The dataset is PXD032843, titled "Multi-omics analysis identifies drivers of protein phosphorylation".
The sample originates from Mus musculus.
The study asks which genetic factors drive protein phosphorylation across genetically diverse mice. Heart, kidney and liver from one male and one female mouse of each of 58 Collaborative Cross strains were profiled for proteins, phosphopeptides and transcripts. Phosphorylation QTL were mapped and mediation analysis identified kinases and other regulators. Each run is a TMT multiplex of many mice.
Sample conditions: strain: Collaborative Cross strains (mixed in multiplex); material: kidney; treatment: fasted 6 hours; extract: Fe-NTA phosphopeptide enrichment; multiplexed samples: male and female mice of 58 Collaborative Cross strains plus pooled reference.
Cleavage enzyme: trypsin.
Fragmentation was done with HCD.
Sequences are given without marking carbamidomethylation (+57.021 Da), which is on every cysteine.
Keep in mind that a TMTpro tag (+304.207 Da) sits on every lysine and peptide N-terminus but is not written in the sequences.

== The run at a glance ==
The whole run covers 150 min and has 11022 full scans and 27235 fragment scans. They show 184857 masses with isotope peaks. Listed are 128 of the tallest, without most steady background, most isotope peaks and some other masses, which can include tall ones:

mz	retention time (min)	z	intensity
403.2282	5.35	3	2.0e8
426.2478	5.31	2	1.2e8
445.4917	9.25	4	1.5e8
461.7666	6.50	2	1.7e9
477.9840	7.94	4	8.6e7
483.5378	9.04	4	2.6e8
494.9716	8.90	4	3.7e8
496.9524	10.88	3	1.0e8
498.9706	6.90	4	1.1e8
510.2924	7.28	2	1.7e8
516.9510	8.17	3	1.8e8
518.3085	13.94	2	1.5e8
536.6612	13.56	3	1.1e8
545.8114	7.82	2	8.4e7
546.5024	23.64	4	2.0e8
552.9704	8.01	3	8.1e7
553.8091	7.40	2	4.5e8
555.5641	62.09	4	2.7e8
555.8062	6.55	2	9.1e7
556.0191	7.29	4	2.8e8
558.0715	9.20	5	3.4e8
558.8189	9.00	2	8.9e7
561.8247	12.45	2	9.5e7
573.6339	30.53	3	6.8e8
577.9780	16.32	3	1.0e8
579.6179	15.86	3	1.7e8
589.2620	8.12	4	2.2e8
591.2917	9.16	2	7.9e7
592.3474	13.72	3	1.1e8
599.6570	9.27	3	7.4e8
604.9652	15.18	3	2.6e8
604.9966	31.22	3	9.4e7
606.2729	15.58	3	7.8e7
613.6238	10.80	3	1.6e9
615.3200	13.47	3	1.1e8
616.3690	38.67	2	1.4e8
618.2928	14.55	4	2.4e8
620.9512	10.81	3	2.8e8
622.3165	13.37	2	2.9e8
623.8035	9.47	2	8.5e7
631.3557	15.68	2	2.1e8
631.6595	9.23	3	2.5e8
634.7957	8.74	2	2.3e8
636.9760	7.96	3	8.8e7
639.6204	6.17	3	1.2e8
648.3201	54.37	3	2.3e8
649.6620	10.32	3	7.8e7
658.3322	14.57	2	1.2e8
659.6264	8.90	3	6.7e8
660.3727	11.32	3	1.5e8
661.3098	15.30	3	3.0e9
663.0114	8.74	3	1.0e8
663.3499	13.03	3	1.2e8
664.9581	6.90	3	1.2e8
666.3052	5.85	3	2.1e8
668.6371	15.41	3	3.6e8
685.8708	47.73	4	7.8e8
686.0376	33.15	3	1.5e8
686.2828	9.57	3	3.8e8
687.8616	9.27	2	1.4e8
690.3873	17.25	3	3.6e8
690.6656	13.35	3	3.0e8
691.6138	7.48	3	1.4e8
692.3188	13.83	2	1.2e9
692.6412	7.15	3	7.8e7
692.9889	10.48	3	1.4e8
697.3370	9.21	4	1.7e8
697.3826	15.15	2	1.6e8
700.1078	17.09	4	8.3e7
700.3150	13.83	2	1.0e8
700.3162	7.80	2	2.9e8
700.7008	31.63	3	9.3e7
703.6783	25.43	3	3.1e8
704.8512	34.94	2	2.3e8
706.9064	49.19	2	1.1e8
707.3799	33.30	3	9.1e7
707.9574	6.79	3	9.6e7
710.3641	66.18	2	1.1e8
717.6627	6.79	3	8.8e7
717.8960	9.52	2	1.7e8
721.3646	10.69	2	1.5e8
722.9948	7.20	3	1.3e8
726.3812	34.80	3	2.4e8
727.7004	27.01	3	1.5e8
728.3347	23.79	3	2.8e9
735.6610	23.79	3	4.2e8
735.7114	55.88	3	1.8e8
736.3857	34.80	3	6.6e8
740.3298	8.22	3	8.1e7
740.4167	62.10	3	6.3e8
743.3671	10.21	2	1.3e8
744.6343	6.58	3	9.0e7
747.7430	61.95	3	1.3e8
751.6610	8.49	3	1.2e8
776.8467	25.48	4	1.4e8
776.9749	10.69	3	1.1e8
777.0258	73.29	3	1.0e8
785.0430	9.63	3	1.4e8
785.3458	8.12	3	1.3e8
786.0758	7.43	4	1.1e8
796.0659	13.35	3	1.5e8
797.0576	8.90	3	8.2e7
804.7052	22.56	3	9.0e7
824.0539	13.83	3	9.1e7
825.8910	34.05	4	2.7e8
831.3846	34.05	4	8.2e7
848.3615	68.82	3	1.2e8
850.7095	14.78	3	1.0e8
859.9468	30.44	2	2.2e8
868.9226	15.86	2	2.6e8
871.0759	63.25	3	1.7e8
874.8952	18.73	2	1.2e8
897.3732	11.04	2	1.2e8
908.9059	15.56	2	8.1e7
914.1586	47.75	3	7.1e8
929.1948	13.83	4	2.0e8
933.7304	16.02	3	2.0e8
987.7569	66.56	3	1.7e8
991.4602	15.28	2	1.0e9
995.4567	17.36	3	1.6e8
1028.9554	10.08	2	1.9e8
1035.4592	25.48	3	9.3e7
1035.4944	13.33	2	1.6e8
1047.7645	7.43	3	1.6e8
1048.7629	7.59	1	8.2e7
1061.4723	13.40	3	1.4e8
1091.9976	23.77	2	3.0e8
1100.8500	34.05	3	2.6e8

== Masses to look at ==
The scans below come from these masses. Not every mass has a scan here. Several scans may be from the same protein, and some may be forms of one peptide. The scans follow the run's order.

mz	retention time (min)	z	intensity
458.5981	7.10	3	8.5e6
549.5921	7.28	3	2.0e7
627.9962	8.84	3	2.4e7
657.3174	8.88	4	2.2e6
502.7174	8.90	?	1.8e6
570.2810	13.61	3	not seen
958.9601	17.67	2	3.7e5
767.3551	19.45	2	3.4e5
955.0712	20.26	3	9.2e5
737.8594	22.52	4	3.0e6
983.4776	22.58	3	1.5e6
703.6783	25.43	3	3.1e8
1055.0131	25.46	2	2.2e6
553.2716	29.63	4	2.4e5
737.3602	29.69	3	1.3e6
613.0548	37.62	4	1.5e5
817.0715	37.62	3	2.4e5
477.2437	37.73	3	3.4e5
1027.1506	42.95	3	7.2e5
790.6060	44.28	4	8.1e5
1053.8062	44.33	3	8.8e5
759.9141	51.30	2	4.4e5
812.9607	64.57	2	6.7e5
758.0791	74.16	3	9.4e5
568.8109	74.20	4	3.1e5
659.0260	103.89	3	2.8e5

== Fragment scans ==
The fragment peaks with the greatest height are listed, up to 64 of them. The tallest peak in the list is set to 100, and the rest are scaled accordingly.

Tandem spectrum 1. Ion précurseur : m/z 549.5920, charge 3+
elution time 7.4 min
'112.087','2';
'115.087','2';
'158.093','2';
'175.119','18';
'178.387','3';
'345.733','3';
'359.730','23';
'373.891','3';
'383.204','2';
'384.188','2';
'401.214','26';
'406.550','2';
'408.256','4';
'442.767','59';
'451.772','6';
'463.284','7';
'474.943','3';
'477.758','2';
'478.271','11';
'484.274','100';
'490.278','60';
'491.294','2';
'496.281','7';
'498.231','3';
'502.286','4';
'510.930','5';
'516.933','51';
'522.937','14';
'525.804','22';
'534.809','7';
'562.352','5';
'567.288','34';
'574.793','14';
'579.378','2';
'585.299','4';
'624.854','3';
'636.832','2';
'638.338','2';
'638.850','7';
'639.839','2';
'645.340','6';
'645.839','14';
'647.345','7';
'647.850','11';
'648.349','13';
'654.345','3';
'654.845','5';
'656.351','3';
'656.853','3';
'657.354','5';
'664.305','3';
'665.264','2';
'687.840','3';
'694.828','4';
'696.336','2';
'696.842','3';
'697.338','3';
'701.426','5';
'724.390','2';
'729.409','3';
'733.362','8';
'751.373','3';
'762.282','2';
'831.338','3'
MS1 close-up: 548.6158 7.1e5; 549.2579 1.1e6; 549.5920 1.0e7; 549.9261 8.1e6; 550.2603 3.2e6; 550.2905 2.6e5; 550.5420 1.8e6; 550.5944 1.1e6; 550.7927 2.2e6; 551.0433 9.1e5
Candidates:
1. SAVSS[+79.9663]HT[+79.9663]AGLPR	15%
2. SAVS[+79.9663]S[+79.9663]HTAGLPR	15%
3. SAVS[+79.9663]SHT[+79.9663]AGLPR	5%
These differ only in where the modification sits.
From: Neuronal acetylcholine receptor subunit beta-4 (Chrnb4, Q8R493), if the peptide is right
What each peak is for the first candidate: 175.119 (y1), 463.284 (b2), 562.352 (b3), 158.093 (y1-NH3), 496.281 (y5-NH3), 687.840 (b11-H3PO4^2), 516.933 (p-H3PO4^3), 112.087 (R-NH3 immonium)

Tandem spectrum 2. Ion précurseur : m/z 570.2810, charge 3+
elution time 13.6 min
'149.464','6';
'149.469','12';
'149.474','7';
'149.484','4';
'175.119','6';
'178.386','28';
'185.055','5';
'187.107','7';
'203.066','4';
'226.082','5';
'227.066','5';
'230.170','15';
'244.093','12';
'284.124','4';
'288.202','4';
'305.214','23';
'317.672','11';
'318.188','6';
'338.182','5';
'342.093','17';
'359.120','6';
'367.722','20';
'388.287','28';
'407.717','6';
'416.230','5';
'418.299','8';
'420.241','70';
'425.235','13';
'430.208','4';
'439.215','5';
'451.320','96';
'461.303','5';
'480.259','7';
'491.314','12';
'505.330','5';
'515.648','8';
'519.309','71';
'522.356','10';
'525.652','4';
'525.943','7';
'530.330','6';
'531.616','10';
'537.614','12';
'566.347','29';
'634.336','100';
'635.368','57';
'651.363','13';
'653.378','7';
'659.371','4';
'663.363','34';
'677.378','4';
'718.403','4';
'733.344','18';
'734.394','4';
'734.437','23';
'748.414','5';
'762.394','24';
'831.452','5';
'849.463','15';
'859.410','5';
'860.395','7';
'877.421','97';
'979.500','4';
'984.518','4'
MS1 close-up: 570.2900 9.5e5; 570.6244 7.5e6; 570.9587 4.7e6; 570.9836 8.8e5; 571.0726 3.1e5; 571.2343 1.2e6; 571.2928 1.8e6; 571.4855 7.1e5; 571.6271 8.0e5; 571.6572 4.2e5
Candidates:
1. DVDQDVS[+79.9663]DK	99%
From: 17S U2 SnRNP complex component HTATSF1 (Htatsf1, Q8BGC0)
What each peak is: 451.320 (y1), 566.347 (y2), 733.344 (y3), 420.241 (b1), 519.309 (b2), 634.336 (b3), 762.394 (b4), 877.421 (b5), 635.368 (y3-H3PO4), 318.188 (y3-H3PO4^2), 734.437 (y4-H3PO4), 367.722 (y4-H3PO4^2), 849.463 (y5-H3PO4), 425.235 (y5-H3PO4^2), 859.410 (b5-H2O), 860.395 (b5-NH3), 491.314 (a2), 734.394 (a4), 244.093 (internal DQ), 359.120 (internal DQD), 305.214 (cleaved tag)

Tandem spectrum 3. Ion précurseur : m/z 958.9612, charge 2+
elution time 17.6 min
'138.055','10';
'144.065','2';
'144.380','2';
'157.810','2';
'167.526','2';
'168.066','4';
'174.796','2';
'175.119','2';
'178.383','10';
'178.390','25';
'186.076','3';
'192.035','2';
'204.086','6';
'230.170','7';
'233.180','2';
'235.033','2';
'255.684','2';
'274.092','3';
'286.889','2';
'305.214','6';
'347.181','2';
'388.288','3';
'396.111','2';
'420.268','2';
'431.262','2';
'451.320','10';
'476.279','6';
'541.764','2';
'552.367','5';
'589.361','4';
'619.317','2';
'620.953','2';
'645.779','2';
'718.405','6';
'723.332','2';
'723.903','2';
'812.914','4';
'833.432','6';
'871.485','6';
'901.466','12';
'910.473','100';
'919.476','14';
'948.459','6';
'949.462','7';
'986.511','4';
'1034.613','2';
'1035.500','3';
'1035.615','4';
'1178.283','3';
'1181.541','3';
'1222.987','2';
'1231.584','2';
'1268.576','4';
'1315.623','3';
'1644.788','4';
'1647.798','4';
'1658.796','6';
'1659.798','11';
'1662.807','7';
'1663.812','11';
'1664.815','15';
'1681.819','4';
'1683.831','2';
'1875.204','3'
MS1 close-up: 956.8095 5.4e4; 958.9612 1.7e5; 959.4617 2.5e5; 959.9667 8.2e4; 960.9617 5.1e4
Candidates:
1. GNLEDDSYS[+79.9663]TK	80%
2. GNLEDDS[+79.9663]YSTK	10%
These differ only in where the modification sits.
From: STEAP1 protein (Steap1, Q9CWR7)
What each peak is for the first candidate: 451.320 (y1), 552.367 (y2), 476.279 (b2), 589.361 (b3), 718.405 (b4), 833.432 (b5), 948.459 (b6), 1035.500 (b7), 871.485 (y5-H3PO4), 986.511 (y6-H3PO4), 305.214 (cleaved tag)

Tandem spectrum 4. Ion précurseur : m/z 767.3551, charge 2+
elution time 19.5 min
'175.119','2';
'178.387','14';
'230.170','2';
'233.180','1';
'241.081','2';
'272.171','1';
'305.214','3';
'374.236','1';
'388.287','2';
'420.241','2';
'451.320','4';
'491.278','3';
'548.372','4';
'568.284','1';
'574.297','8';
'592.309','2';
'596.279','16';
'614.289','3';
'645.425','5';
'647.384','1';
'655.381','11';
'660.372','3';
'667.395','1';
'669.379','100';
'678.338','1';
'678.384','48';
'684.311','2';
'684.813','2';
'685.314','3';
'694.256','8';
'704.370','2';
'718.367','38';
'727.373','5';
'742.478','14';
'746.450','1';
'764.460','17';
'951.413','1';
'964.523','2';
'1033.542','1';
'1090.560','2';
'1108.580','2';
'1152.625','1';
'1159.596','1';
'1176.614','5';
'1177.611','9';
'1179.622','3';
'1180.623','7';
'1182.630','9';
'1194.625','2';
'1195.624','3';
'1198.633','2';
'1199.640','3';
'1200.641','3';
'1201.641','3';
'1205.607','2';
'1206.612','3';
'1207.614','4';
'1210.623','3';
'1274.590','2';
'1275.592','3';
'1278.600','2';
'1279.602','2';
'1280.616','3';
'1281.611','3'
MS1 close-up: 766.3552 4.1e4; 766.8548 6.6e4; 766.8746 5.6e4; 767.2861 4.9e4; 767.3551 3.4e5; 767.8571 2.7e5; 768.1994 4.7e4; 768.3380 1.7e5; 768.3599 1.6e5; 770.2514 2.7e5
Candidates: unidentified

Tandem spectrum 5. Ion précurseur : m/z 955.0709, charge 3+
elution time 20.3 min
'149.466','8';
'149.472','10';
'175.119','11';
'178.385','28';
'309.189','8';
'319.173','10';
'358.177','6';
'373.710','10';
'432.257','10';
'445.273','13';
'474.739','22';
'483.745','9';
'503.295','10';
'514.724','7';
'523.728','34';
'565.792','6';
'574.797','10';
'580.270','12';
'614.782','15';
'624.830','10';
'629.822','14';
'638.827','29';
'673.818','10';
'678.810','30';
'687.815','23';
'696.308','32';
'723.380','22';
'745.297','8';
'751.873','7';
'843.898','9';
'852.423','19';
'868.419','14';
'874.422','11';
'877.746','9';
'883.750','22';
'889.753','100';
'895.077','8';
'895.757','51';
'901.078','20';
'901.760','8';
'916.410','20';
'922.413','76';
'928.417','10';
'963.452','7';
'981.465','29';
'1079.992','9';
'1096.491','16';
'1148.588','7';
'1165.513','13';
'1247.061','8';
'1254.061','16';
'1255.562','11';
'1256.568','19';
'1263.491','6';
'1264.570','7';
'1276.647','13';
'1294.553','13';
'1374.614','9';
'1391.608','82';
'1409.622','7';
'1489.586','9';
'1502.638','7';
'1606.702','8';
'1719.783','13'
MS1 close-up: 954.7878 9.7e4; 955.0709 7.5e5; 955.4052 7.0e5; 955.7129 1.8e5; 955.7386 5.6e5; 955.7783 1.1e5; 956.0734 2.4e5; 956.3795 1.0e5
Candidates:
1. S[+79.9663]RSESDLSQPES[+79.9663]DEEGYALSGR	65%
2. SRS[+79.9663]ESDLSQPES[+79.9663]DEEGYALSGR	30%
These differ only in where the modification sits.
From: HECT-type E3 ubiquitin transferase (Herc1, E9PZP8)
What each peak is for the first candidate: 175.119 (y1), 319.173 (y3), 432.257 (y4), 503.295 (y5), 723.380 (y7), 852.423 (y8), 981.465 (y9), 1096.491 (y10), 1263.491 (y11), 1489.586 (y13), 745.297 (y13^2), 358.177 (b3^2), 523.728 (b6^2), 580.270 (b7^2), 1374.614 (b9), 687.815 (b9^2), 963.452 (y9-H2O), 1165.513 (y11-H3PO4), 1294.553 (y12-H3PO4), 1391.608 (y13-H3PO4), 696.308 (y13-H3PO4^2), 1606.702 (y15-H3PO4), 1719.783 (y16-H3PO4), 309.189 (b3-H3PO4^2), 373.710 (b4-H3PO4^2), 474.739 (b6-H3PO4^2), 514.724 (b6-H2O^2), 1148.588 (b8-H3PO4), 574.797 (b8-H3PO4^2), 614.782 (b8-H2O^2), 1276.647 (b9-H3PO4), 638.827 (b9-H3PO4^2), 678.810 (b9-H2O^2), 751.873 (b11-H3PO4^2), 922.413 (p-H3PO4^3)

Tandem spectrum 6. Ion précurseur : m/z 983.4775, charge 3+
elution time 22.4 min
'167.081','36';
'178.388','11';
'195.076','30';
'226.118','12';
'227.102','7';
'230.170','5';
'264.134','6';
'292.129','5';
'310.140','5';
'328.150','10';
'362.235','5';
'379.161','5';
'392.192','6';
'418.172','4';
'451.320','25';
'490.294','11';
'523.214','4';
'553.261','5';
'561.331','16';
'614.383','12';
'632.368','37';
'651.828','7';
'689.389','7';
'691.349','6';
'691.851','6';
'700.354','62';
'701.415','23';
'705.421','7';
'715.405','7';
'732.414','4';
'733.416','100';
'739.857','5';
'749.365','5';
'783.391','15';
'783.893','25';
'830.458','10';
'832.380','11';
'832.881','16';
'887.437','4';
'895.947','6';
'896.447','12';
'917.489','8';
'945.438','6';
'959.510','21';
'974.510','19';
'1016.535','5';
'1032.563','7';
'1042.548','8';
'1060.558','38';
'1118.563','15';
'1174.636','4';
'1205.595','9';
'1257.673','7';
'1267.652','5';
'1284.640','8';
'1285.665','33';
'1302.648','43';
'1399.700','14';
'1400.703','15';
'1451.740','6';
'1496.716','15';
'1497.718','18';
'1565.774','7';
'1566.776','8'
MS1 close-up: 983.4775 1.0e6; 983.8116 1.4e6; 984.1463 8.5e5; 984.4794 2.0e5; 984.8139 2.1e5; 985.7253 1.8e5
Candidates:
1. GQAATPETPQPS[+79.9663]PPSGSGSESYK	99%
From: Hepatocyte nuclear factor 4-alpha (Hnf4a, P49698)
What each peak is: 451.320 (y1), 614.383 (y2), 701.415 (y3), 917.489 (y5), 974.510 (y6), 1118.563 (y8), 1205.595 (y9), 1302.648 (y10), 651.828 (y10^2), 1399.700 (y11), 700.354 (y11^2), 832.380 (y13^2), 362.235 (b1), 490.294 (b2), 561.331 (b3), 632.368 (b4), 733.416 (b5), 959.510 (b7), 1060.558 (b8), 1285.665 (b10), 1284.640 (y10-H2O), 691.349 (y11-H2O^2), 1565.774 (y13-H3PO4), 783.391 (y13-H3PO4^2), 895.947 (y15-H3PO4^2), 715.405 (b5-H2O), 1042.548 (b8-H2O), 1267.652 (b10-H2O), 1451.740 (b12-H3PO4), 705.421 (a5), 1032.563 (a8), 1257.673 (a10), 226.118 (internal PQ), 227.102 (internal PE), 310.140 (internal TPE-H2O), 328.150 (internal TPE), 553.261 (internal PETPQ), 691.851 (y11-H2O^2 isotope), 783.893 (y13-H3PO4^2 isotope), 832.881 (y13^2 isotope), 896.447 (y15-H3PO4^2 isotope), 1400.703 (y11 isotope), 1566.776 (y13-H3PO4 isotope)

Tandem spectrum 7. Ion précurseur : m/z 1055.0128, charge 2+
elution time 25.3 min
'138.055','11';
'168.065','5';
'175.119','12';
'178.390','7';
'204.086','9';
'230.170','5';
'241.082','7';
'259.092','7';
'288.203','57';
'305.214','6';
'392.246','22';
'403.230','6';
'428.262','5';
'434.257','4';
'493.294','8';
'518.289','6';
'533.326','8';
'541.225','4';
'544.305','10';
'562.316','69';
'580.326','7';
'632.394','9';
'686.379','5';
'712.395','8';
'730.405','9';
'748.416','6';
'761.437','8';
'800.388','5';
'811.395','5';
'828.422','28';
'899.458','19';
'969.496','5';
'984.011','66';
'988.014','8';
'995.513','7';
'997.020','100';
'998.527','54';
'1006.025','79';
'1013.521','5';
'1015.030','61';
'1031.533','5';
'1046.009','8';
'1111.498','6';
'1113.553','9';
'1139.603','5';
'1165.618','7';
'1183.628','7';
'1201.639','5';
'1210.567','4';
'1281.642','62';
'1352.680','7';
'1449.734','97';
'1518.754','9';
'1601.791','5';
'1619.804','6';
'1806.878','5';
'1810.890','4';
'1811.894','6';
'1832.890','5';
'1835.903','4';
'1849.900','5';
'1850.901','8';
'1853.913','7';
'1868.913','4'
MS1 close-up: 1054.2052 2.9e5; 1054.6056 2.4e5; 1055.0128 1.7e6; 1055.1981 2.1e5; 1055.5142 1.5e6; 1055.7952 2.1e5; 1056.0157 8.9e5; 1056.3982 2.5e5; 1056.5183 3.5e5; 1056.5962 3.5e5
Candidates:
1. STS[+79.9663]PAPADVAPAQEDLR	99%
From: Ras GTPase-activating protein-binding protein 1 (G3bp1, P97855)
What each peak is: 175.119 (y1), 288.203 (y2), 403.230 (y3), 828.422 (y7), 899.458 (y8), 998.527 (y9), 1113.553 (y10), 1352.680 (y13), 392.246 (b1), 493.294 (b2), 1111.498 (b8), 1210.567 (b9), 811.395 (y7-NH3), 1518.754 (y15-H3PO4), 1619.804 (y16-H3PO4), 562.316 (b3-H3PO4), 730.405 (b5-H3PO4), 1013.521 (b8-H3PO4), 1183.628 (b10-H3PO4), 1006.025 (p-H3PO4^2), 1046.009 (p-H2O^2), 541.225 (internal PAQED), 305.214 (cleaved tag)

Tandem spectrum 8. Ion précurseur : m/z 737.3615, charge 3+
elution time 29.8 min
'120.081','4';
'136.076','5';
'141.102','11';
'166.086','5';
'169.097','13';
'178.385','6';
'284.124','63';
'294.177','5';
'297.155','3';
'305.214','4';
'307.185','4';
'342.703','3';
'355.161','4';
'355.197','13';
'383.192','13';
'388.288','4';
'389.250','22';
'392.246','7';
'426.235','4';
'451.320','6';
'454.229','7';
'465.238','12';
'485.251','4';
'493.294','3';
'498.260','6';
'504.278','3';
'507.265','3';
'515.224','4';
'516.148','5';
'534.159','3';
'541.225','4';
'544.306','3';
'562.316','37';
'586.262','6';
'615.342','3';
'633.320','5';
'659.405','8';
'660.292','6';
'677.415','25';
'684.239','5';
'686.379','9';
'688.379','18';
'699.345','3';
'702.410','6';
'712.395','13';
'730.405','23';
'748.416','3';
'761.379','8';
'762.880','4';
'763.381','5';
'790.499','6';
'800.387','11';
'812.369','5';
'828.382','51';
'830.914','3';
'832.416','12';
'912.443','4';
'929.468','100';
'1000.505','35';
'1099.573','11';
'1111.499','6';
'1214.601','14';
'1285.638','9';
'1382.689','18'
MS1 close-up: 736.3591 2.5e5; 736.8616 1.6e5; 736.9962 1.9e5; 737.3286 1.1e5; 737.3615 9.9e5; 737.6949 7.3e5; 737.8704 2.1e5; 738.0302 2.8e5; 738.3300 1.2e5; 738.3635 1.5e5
Against scan 7, the neutral mass is about 101.05 Da heavier. Shared peaks include scan 7's b1, b2 and b8. Shifted by that mass: scan 7's y2 to 389.250 (y3 here), y3 to 504.278 (y4 here), y7 to 929.468 (y8 here), y8 to 1000.505 (y9 here), y9 to 1099.573 (y10 here).
Candidates:
1. STS[+79.9663]PAPADVAPAQEDLRT	98%
From: Ras GTPase-activating protein-binding protein 1 (G3bp1, P97855)
What each peak is: 389.250 (y3), 504.278 (y4), 633.320 (y5), 761.379 (y6), 832.416 (y7), 929.468 (y8), 465.238 (y8^2), 1000.505 (y9), 1099.573 (y10), 1214.601 (y11), 1285.638 (y12), 1382.689 (y13), 392.246 (b1), 493.294 (b2), 660.292 (b3), 828.382 (b5), 1111.499 (b8), 912.443 (y8-NH3), 562.316 (b3-H3PO4), 730.405 (b5-H3PO4), 800.387 (a5), 141.102 (internal PA-CO), 169.097 (internal PA), 284.124 (internal PAD), 297.155 (internal PAQ), 355.161 (internal APAD), 383.192 (internal PADV), 454.229 (internal PADVA), 541.225 (internal PAQED), 305.214 (cleaved tag)

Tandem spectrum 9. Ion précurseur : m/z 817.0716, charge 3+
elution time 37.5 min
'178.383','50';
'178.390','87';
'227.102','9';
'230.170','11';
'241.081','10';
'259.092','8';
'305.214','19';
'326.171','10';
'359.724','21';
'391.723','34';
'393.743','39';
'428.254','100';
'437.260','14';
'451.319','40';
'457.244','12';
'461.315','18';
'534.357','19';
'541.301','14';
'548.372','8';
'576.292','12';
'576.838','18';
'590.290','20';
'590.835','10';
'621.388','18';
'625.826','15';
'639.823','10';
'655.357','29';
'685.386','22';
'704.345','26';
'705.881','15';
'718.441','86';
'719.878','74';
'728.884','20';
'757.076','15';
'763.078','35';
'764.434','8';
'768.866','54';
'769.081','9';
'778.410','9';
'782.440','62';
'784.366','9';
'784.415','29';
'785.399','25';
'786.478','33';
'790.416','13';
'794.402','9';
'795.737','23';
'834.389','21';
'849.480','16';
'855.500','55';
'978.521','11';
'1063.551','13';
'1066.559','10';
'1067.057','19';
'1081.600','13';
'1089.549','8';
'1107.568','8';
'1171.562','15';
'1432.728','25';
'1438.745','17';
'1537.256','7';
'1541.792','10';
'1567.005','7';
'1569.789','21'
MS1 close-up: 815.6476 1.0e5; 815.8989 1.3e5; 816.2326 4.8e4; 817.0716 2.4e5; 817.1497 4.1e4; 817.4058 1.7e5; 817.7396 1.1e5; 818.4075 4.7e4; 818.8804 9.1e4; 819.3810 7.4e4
Candidates:
1. RPLDS[+79.9663]PEVEEMPSM[+15.9949]K	99%
From: Transcription initiation factor TFIID subunit 3 (Taf3, Q5HZG4)
What each peak is: 451.319 (y1), 685.386 (y3), 782.440 (y4), 391.723 (y4^2), 457.244 (y5^2), 1171.562 (y7), 461.315 (b1), 786.478 (b4), 393.743 (b4^2), 590.290 (b7^2), 639.823 (b8^2), 704.345 (b9^2), 768.866 (b10^2), 834.389 (b11^2), 534.357 (y2-CH4SO), 621.388 (y3-CH4SO), 718.441 (y4-CH4SO), 764.434 (y4-H2O), 359.724 (y4-CH4SO^2), 849.480 (y5-CH4SO), 978.521 (y6-CH4SO), 1107.568 (y7-CH4SO), 1432.728 (y10-CH4SO), 855.500 (b5-H3PO4), 428.254 (b5-H3PO4^2), 1081.600 (b7-H3PO4), 541.301 (b7-H3PO4^2), 590.835 (b8-H3PO4^2), 655.357 (b9-H3PO4^2), 1438.745 (b10-H3PO4), 719.878 (b10-H3PO4^2), 1569.789 (b11-H3PO4), 785.399 (b11-H3PO4^2), 784.415 (p-H3PO4^3), 795.737 (p-CH4SO^3), 227.102 (internal PE), 241.081 (internal EE-H2O), 259.092 (internal EE), 326.171 (internal PLD), 305.214 (cleaved tag)

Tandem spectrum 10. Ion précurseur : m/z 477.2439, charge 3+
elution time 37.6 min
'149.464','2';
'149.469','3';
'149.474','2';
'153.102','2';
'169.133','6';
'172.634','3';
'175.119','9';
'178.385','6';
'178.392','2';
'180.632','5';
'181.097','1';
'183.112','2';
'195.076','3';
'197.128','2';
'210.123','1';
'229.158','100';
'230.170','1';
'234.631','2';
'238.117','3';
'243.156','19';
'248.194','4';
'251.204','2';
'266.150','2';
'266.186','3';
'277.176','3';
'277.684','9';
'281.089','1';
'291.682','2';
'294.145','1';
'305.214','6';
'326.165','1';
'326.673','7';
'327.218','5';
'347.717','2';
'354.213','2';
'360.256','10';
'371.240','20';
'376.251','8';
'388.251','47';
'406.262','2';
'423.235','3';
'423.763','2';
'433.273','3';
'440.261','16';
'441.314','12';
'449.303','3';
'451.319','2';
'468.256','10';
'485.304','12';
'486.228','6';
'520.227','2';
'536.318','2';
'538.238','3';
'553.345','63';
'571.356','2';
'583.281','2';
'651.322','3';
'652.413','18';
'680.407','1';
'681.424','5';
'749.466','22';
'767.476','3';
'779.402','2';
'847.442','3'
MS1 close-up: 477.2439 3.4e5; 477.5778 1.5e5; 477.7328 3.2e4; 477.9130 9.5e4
Candidates:
1. T[+79.9663]PPVLS[+79.9663]PVR	99%
From: Transcription initiation factor TFIID subunit 3 (Taf3, Q5HZG4)
What each peak is: 175.119 (y1), 371.240 (y3), 538.238 (y4), 651.322 (y5), 326.165 (y5^2), 847.442 (y7), 486.228 (b1), 583.281 (b2), 779.402 (b4), 354.213 (y3-NH3), 440.261 (y4-H3PO4), 520.227 (y4-H2O), 553.345 (y5-H3PO4), 277.176 (y5-H3PO4^2), 652.413 (y6-H3PO4), 749.466 (y7-H3PO4), 423.763 (y8-H3PO4^2), 485.304 (b2-H3PO4), 681.424 (b4-H3PO4), 305.214 (cleaved tag)

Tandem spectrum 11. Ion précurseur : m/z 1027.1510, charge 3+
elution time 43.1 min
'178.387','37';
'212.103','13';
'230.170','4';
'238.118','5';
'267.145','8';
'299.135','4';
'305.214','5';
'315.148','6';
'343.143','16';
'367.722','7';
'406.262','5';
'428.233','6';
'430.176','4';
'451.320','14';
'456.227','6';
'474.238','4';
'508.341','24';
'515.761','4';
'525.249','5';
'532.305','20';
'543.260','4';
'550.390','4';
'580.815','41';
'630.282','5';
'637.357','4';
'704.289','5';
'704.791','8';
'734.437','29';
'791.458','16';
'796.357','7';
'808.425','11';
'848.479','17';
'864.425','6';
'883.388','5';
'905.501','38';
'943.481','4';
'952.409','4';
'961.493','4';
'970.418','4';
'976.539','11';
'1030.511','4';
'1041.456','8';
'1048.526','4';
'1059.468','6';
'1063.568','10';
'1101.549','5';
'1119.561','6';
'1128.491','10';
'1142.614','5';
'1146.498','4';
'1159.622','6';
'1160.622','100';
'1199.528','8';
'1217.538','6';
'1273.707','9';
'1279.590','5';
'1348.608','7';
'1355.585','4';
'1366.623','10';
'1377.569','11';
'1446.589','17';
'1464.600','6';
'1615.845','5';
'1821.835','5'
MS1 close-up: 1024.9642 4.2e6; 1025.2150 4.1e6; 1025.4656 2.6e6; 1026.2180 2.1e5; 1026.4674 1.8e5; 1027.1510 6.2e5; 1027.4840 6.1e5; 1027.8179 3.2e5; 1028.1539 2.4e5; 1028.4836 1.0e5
Candidates:
1. TGS[+79.9663]PSSSASACSPGGMLPSAGGGPEGK	98%
From: Zinc finger protein 503 (Znf503, Q7TMA2)
What each peak is: 451.320 (y1), 508.341 (y2), 734.437 (y4), 367.722 (y4^2), 791.458 (y5), 848.479 (y6), 905.501 (y7), 976.539 (y8), 1063.568 (y9), 1160.622 (y10), 580.815 (y10^2), 1273.707 (y11), 637.357 (y11^2), 1615.845 (y15), 808.425 (y15^2), 406.262 (b1), 630.282 (b3), 1059.468 (b8), 1146.498 (b9), 1217.538 (b10), 1377.569 (b11), 1464.600 (b12), 1142.614 (y10-H2O), 796.357 (b5-H2O), 883.388 (b6-H2O), 970.418 (b7-H2O), 961.493 (b8-H3PO4), 1041.456 (b8-H2O), 1048.526 (b9-H3PO4), 1128.491 (b9-H2O), 1119.561 (b10-H3PO4), 1199.528 (b10-H2O), 1279.590 (b11-H3PO4), 1366.623 (b12-H3PO4), 1446.589 (b12-H2O), 1821.835 (b17-H3PO4), 212.103 (internal PGG), 299.135 (internal SPGG), 343.143 (internal PGGM), 456.227 (internal PGGML), 305.214 (cleaved tag)

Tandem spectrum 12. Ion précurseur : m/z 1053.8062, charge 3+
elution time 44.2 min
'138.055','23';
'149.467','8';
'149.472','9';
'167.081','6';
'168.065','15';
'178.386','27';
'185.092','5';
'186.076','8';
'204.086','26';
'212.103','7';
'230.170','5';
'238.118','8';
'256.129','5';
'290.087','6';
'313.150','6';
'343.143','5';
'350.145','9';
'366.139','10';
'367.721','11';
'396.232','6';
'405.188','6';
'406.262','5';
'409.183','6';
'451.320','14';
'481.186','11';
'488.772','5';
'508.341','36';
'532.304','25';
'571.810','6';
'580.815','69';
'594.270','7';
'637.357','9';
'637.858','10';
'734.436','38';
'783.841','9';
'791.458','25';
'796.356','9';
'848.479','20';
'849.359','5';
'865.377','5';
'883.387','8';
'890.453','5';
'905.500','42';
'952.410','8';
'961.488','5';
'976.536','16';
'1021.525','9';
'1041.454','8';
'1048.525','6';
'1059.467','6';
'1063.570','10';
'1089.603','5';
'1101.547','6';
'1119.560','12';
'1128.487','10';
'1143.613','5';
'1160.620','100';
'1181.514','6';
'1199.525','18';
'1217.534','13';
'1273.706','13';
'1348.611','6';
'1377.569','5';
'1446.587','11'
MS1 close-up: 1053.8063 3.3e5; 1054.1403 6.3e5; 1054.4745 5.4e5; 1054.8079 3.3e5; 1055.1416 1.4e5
Relative to scan 11, the neutral mass is about 79.97 Da heavier. The peaks in common include scan 11's y6, y7, y8, y9, y10, y10^2, y11 and y11^2.
Candidates:
1. TGS[+79.9663]PSSSASACS[+79.9663]PGGMLPSAGGGPEGK	85%
2. TGSPS[+79.9663]SSASACS[+79.9663]PGGMLPSAGGGPEGK	10%
These differ only in where the modification sits.
From: Zinc finger protein 503 (Znf503, Q7TMA2)
What each peak is for the first candidate: 451.320 (y1), 508.341 (y2), 734.436 (y4), 367.721 (y4^2), 791.458 (y5), 396.232 (y5^2), 848.479 (y6), 905.500 (y7), 976.536 (y8), 488.772 (y8^2), 1063.570 (y9), 1160.620 (y10), 580.815 (y10^2), 1273.706 (y11), 637.357 (y11^2), 406.262 (b1), 1059.467 (b8), 1217.534 (b10), 1377.569 (b11), 571.810 (y10-H2O^2), 796.356 (b5-H2O), 883.387 (b6-H2O), 890.453 (b7-H3PO4), 961.488 (b8-H3PO4), 1041.454 (b8-H2O), 1048.525 (b9-H3PO4), 1128.487 (b9-H2O), 1119.560 (b10-H3PO4), 1199.525 (b10-H2O), 1446.587 (b12-H3PO4), 167.081 (internal PS-H2O), 185.092 (internal PS), 212.103 (internal PGG), 238.118 (internal PSA-H2O), 256.129 (internal PSA), 313.150 (internal PSAG), 343.143 (internal PGGM), 637.858 (y11^2 isotope)

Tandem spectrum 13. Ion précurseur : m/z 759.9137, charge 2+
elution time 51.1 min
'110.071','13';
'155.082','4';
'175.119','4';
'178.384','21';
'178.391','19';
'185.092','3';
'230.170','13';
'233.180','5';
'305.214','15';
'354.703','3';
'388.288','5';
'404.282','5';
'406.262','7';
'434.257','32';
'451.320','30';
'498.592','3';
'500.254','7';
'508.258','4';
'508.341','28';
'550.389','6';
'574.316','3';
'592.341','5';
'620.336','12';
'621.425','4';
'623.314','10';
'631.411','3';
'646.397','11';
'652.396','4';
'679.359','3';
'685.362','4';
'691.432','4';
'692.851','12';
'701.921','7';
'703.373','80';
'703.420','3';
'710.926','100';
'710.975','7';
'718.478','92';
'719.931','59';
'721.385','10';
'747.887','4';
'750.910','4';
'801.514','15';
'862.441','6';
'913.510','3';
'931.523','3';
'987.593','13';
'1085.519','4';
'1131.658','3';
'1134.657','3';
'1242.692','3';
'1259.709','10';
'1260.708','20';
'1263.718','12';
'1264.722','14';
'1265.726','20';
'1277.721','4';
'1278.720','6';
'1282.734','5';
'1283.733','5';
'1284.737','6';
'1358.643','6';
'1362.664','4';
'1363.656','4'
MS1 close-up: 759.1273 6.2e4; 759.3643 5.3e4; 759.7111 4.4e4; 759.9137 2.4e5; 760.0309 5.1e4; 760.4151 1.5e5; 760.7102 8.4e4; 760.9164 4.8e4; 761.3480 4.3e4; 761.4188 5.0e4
Candidates:
1. EWT[+79.9663]PLGK	99%
From: AP-3 complex subunit beta-1 (Ap3b1, Q9Z1T1)
What each peak is: 451.320 (y1), 508.341 (y2), 621.425 (y3), 718.478 (y4), 434.257 (b1), 620.336 (b2), 801.514 (y5-H3PO4), 987.593 (y6-H3PO4), 703.373 (b3-H3PO4), 913.510 (b5-H3PO4), 406.262 (a1), 592.341 (a2), 710.926 (p-H3PO4^2), 750.910 (p-H2O^2), 305.214 (cleaved tag)

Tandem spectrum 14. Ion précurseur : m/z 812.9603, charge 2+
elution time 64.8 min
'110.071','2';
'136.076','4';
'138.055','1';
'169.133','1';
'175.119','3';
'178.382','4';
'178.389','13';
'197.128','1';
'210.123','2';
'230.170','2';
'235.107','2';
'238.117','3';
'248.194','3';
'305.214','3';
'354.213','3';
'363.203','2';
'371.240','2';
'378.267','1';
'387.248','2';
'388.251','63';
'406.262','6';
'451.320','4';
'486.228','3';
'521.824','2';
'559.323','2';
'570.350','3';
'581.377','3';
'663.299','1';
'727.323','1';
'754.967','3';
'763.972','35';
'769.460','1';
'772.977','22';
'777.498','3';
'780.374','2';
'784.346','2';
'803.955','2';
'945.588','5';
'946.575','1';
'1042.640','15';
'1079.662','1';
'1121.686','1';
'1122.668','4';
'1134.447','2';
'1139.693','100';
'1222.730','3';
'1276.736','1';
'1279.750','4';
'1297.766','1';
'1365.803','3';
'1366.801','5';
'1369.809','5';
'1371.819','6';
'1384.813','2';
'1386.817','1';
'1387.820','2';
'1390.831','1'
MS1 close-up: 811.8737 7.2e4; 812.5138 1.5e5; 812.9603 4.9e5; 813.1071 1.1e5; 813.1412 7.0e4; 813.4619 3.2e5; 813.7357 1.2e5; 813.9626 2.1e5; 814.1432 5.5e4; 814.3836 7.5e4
Candidates:
1. T[+79.9663]PPPAPVPIPVR	99%
From: Transcription initiation factor TFIID subunit 3 (Taf3, Q5HZG4)
What each peak is: 175.119 (y1), 371.240 (y3), 581.377 (y5), 777.498 (y7), 945.588 (y9), 1042.640 (y10), 521.824 (y10^2), 1139.693 (y11), 570.350 (y11^2), 486.228 (b1), 354.213 (y3-NH3), 1122.668 (y11-NH3), 946.575 (b7-H3PO4), 763.972 (p-H3PO4^2), 803.955 (p-H2O^2), 169.133 (internal PV-CO), 197.128 (internal PV), 363.203 (internal PPPA), 559.323 (internal PPPAPV), 305.214 (cleaved tag)

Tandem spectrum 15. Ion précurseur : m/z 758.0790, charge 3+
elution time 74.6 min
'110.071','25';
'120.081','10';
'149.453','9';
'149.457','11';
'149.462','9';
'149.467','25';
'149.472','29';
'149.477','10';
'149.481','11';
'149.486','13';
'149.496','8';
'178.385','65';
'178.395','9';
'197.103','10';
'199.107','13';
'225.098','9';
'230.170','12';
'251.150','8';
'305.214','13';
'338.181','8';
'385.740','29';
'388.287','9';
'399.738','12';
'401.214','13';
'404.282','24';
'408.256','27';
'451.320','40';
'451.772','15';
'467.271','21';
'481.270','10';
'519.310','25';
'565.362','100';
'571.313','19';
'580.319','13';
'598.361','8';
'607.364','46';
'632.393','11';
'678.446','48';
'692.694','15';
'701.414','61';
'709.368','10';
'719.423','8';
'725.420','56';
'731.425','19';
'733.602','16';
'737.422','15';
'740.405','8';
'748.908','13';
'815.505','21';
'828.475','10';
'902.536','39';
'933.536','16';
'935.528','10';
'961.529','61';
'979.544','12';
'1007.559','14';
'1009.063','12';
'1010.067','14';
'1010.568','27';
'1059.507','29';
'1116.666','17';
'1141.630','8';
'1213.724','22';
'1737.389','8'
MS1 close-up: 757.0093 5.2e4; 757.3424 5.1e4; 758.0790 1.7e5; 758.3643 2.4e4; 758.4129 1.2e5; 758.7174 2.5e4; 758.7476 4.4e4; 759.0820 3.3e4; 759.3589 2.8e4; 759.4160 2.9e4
Candidates:
1. VDLS[+79.9663]PYPTISHINK	99%
From: Maleylacetoacetate isomerase (Gstz1, Q9WVL0)
What each peak is: 451.320 (y1), 565.362 (y2), 678.446 (y3), 815.505 (y4), 408.256 (y4^2), 902.536 (y5), 451.772 (y5^2), 1116.666 (y7), 1213.724 (y8), 607.364 (y8^2), 737.422 (y10^2), 404.282 (b1), 519.310 (b2), 632.393 (b3), 1059.507 (b6), 598.361 (y8-H2O^2), 828.475 (y12-H3PO4^2), 701.414 (b4-H3PO4), 961.529 (b6-H3PO4), 748.908 (b11-H3PO4^2), 725.420 (p-H3PO4^3), 197.103 (internal SH-CO), 199.107 (internal PT), 225.098 (internal SH), 251.150 (internal HI), 338.181 (internal ISH), 110.071 (H immonium), 305.214 (cleaved tag)

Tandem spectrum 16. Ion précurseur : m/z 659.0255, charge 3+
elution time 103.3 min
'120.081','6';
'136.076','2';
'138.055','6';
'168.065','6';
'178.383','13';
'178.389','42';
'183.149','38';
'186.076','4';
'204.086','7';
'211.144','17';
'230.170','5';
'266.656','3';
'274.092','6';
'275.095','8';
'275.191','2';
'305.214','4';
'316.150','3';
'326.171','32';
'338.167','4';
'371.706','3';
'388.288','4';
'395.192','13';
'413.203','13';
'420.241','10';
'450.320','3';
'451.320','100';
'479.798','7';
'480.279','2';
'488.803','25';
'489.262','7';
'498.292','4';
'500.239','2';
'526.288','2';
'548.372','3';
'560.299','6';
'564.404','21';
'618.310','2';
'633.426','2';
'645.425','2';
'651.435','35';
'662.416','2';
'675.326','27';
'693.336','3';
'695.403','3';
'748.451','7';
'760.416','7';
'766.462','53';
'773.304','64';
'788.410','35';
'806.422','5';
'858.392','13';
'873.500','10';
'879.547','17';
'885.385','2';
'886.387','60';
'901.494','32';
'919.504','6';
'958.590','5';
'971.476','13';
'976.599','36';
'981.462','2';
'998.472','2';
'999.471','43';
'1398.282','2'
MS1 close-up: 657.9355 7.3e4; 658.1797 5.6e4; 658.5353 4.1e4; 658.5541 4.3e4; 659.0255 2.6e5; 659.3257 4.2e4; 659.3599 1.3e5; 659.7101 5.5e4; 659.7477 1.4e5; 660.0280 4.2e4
Candidates:
1. DS[+79.9663]ADLLPLDSLK	99%
From: Nuclear receptor-interacting protein 2 (Nrip2, Q9JHR9)
What each peak is: 451.320 (y1), 564.404 (y2), 651.435 (y3), 766.462 (y4), 879.547 (y5), 976.599 (y6), 488.803 (y6^2), 420.241 (b1), 773.304 (b4), 886.387 (b5), 999.471 (b6), 633.426 (y3-H2O), 748.451 (y4-H2O), 958.590 (y6-H2O), 479.798 (y6-H2O^2), 489.262 (b2-H3PO4), 560.299 (b3-H3PO4), 675.326 (b4-H3PO4), 788.410 (b5-H3PO4), 901.494 (b6-H3PO4), 981.462 (b6-H2O), 858.392 (a5), 971.476 (a6), 183.149 (internal LP-CO), 211.144 (internal LP), 316.150 (internal LDS), 326.171 (internal PLD), 413.203 (internal PLDS), 526.288 (internal PLDSL), 305.214 (cleaved tag)

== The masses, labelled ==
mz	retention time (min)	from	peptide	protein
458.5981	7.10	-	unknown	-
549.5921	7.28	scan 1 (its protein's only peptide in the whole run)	SAVSS[+79.9663]HT[+79.9663]AGLPR (only a guess)	Chrnb4, if the peptide is right (rests on one peptide)
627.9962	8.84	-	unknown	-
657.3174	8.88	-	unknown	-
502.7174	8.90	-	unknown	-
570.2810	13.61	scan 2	DVDQDVS[+79.9663]DK	Htatsf1
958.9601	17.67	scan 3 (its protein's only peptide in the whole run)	GNLEDDSYS[+79.9663]TK (site uncertain)	Steap1 (rests on one peptide)
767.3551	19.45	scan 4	unknown	-
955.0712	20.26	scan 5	S[+79.9663]RSESDLSQPES[+79.9663]DEEGYALSGR (site uncertain)	Herc1
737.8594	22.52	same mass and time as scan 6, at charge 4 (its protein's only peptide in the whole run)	GQAATPETPQPS[+79.9663]PPSGSGSESYK	Hnf4a (rests on one peptide)
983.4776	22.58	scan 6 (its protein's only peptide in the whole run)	GQAATPETPQPS[+79.9663]PPSGSGSESYK	Hnf4a (rests on one peptide)
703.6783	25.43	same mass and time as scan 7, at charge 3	STS[+79.9663]PAPADVAPAQEDLR	G3bp1
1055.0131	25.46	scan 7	STS[+79.9663]PAPADVAPAQEDLR	G3bp1
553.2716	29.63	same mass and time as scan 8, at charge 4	STS[+79.9663]PAPADVAPAQEDLRT	G3bp1
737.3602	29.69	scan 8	STS[+79.9663]PAPADVAPAQEDLRT	G3bp1
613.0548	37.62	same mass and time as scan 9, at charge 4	RPLDS[+79.9663]PEVEEMPSM[+15.9949]K	Taf3
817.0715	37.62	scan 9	RPLDS[+79.9663]PEVEEMPSM[+15.9949]K	Taf3
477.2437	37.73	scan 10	T[+79.9663]PPVLS[+79.9663]PVR	Taf3
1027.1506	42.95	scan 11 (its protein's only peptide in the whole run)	TGS[+79.9663]PSSSASACSPGGMLPSAGGGPEGK	Znf503 (rests on one peptide)
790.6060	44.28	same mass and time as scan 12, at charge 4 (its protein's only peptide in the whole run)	TGS[+79.9663]PSSSASACS[+79.9663]PGGMLPSAGGGPEGK (site uncertain)	Znf503 (rests on one peptide)
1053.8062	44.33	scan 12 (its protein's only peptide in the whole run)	TGS[+79.9663]PSSSASACS[+79.9663]PGGMLPSAGGGPEGK (site uncertain)	Znf503 (rests on one peptide)
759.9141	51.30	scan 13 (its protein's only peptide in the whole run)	EWT[+79.9663]PLGK	Ap3b1 (rests on one peptide)
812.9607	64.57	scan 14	T[+79.9663]PPPAPVPIPVR	Taf3
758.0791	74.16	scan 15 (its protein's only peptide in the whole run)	VDLS[+79.9663]PYPTISHINK	Gstz1 (rests on one peptide)
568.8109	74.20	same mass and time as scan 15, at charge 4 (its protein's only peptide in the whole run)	VDLS[+79.9663]PYPTISHINK	Gstz1 (rests on one peptide)
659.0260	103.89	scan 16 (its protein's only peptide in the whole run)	DS[+79.9663]ADLLPLDSLK	Nrip2 (rests on one peptide)

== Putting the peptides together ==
- Scans 7 and 8: 2 peptides of Ras GTPase-activating protein-binding protein 1 (G3bp1, P97855). These scans cover residues 229-246 of its 465 residues.
- Scans 9, 10 and 14: 3 peptides of Transcription initiation factor TFIID subunit 3 (Taf3, Q5HZG4). These scans cover residues 179-193, 224-232 and 797-808 of its 932 residues.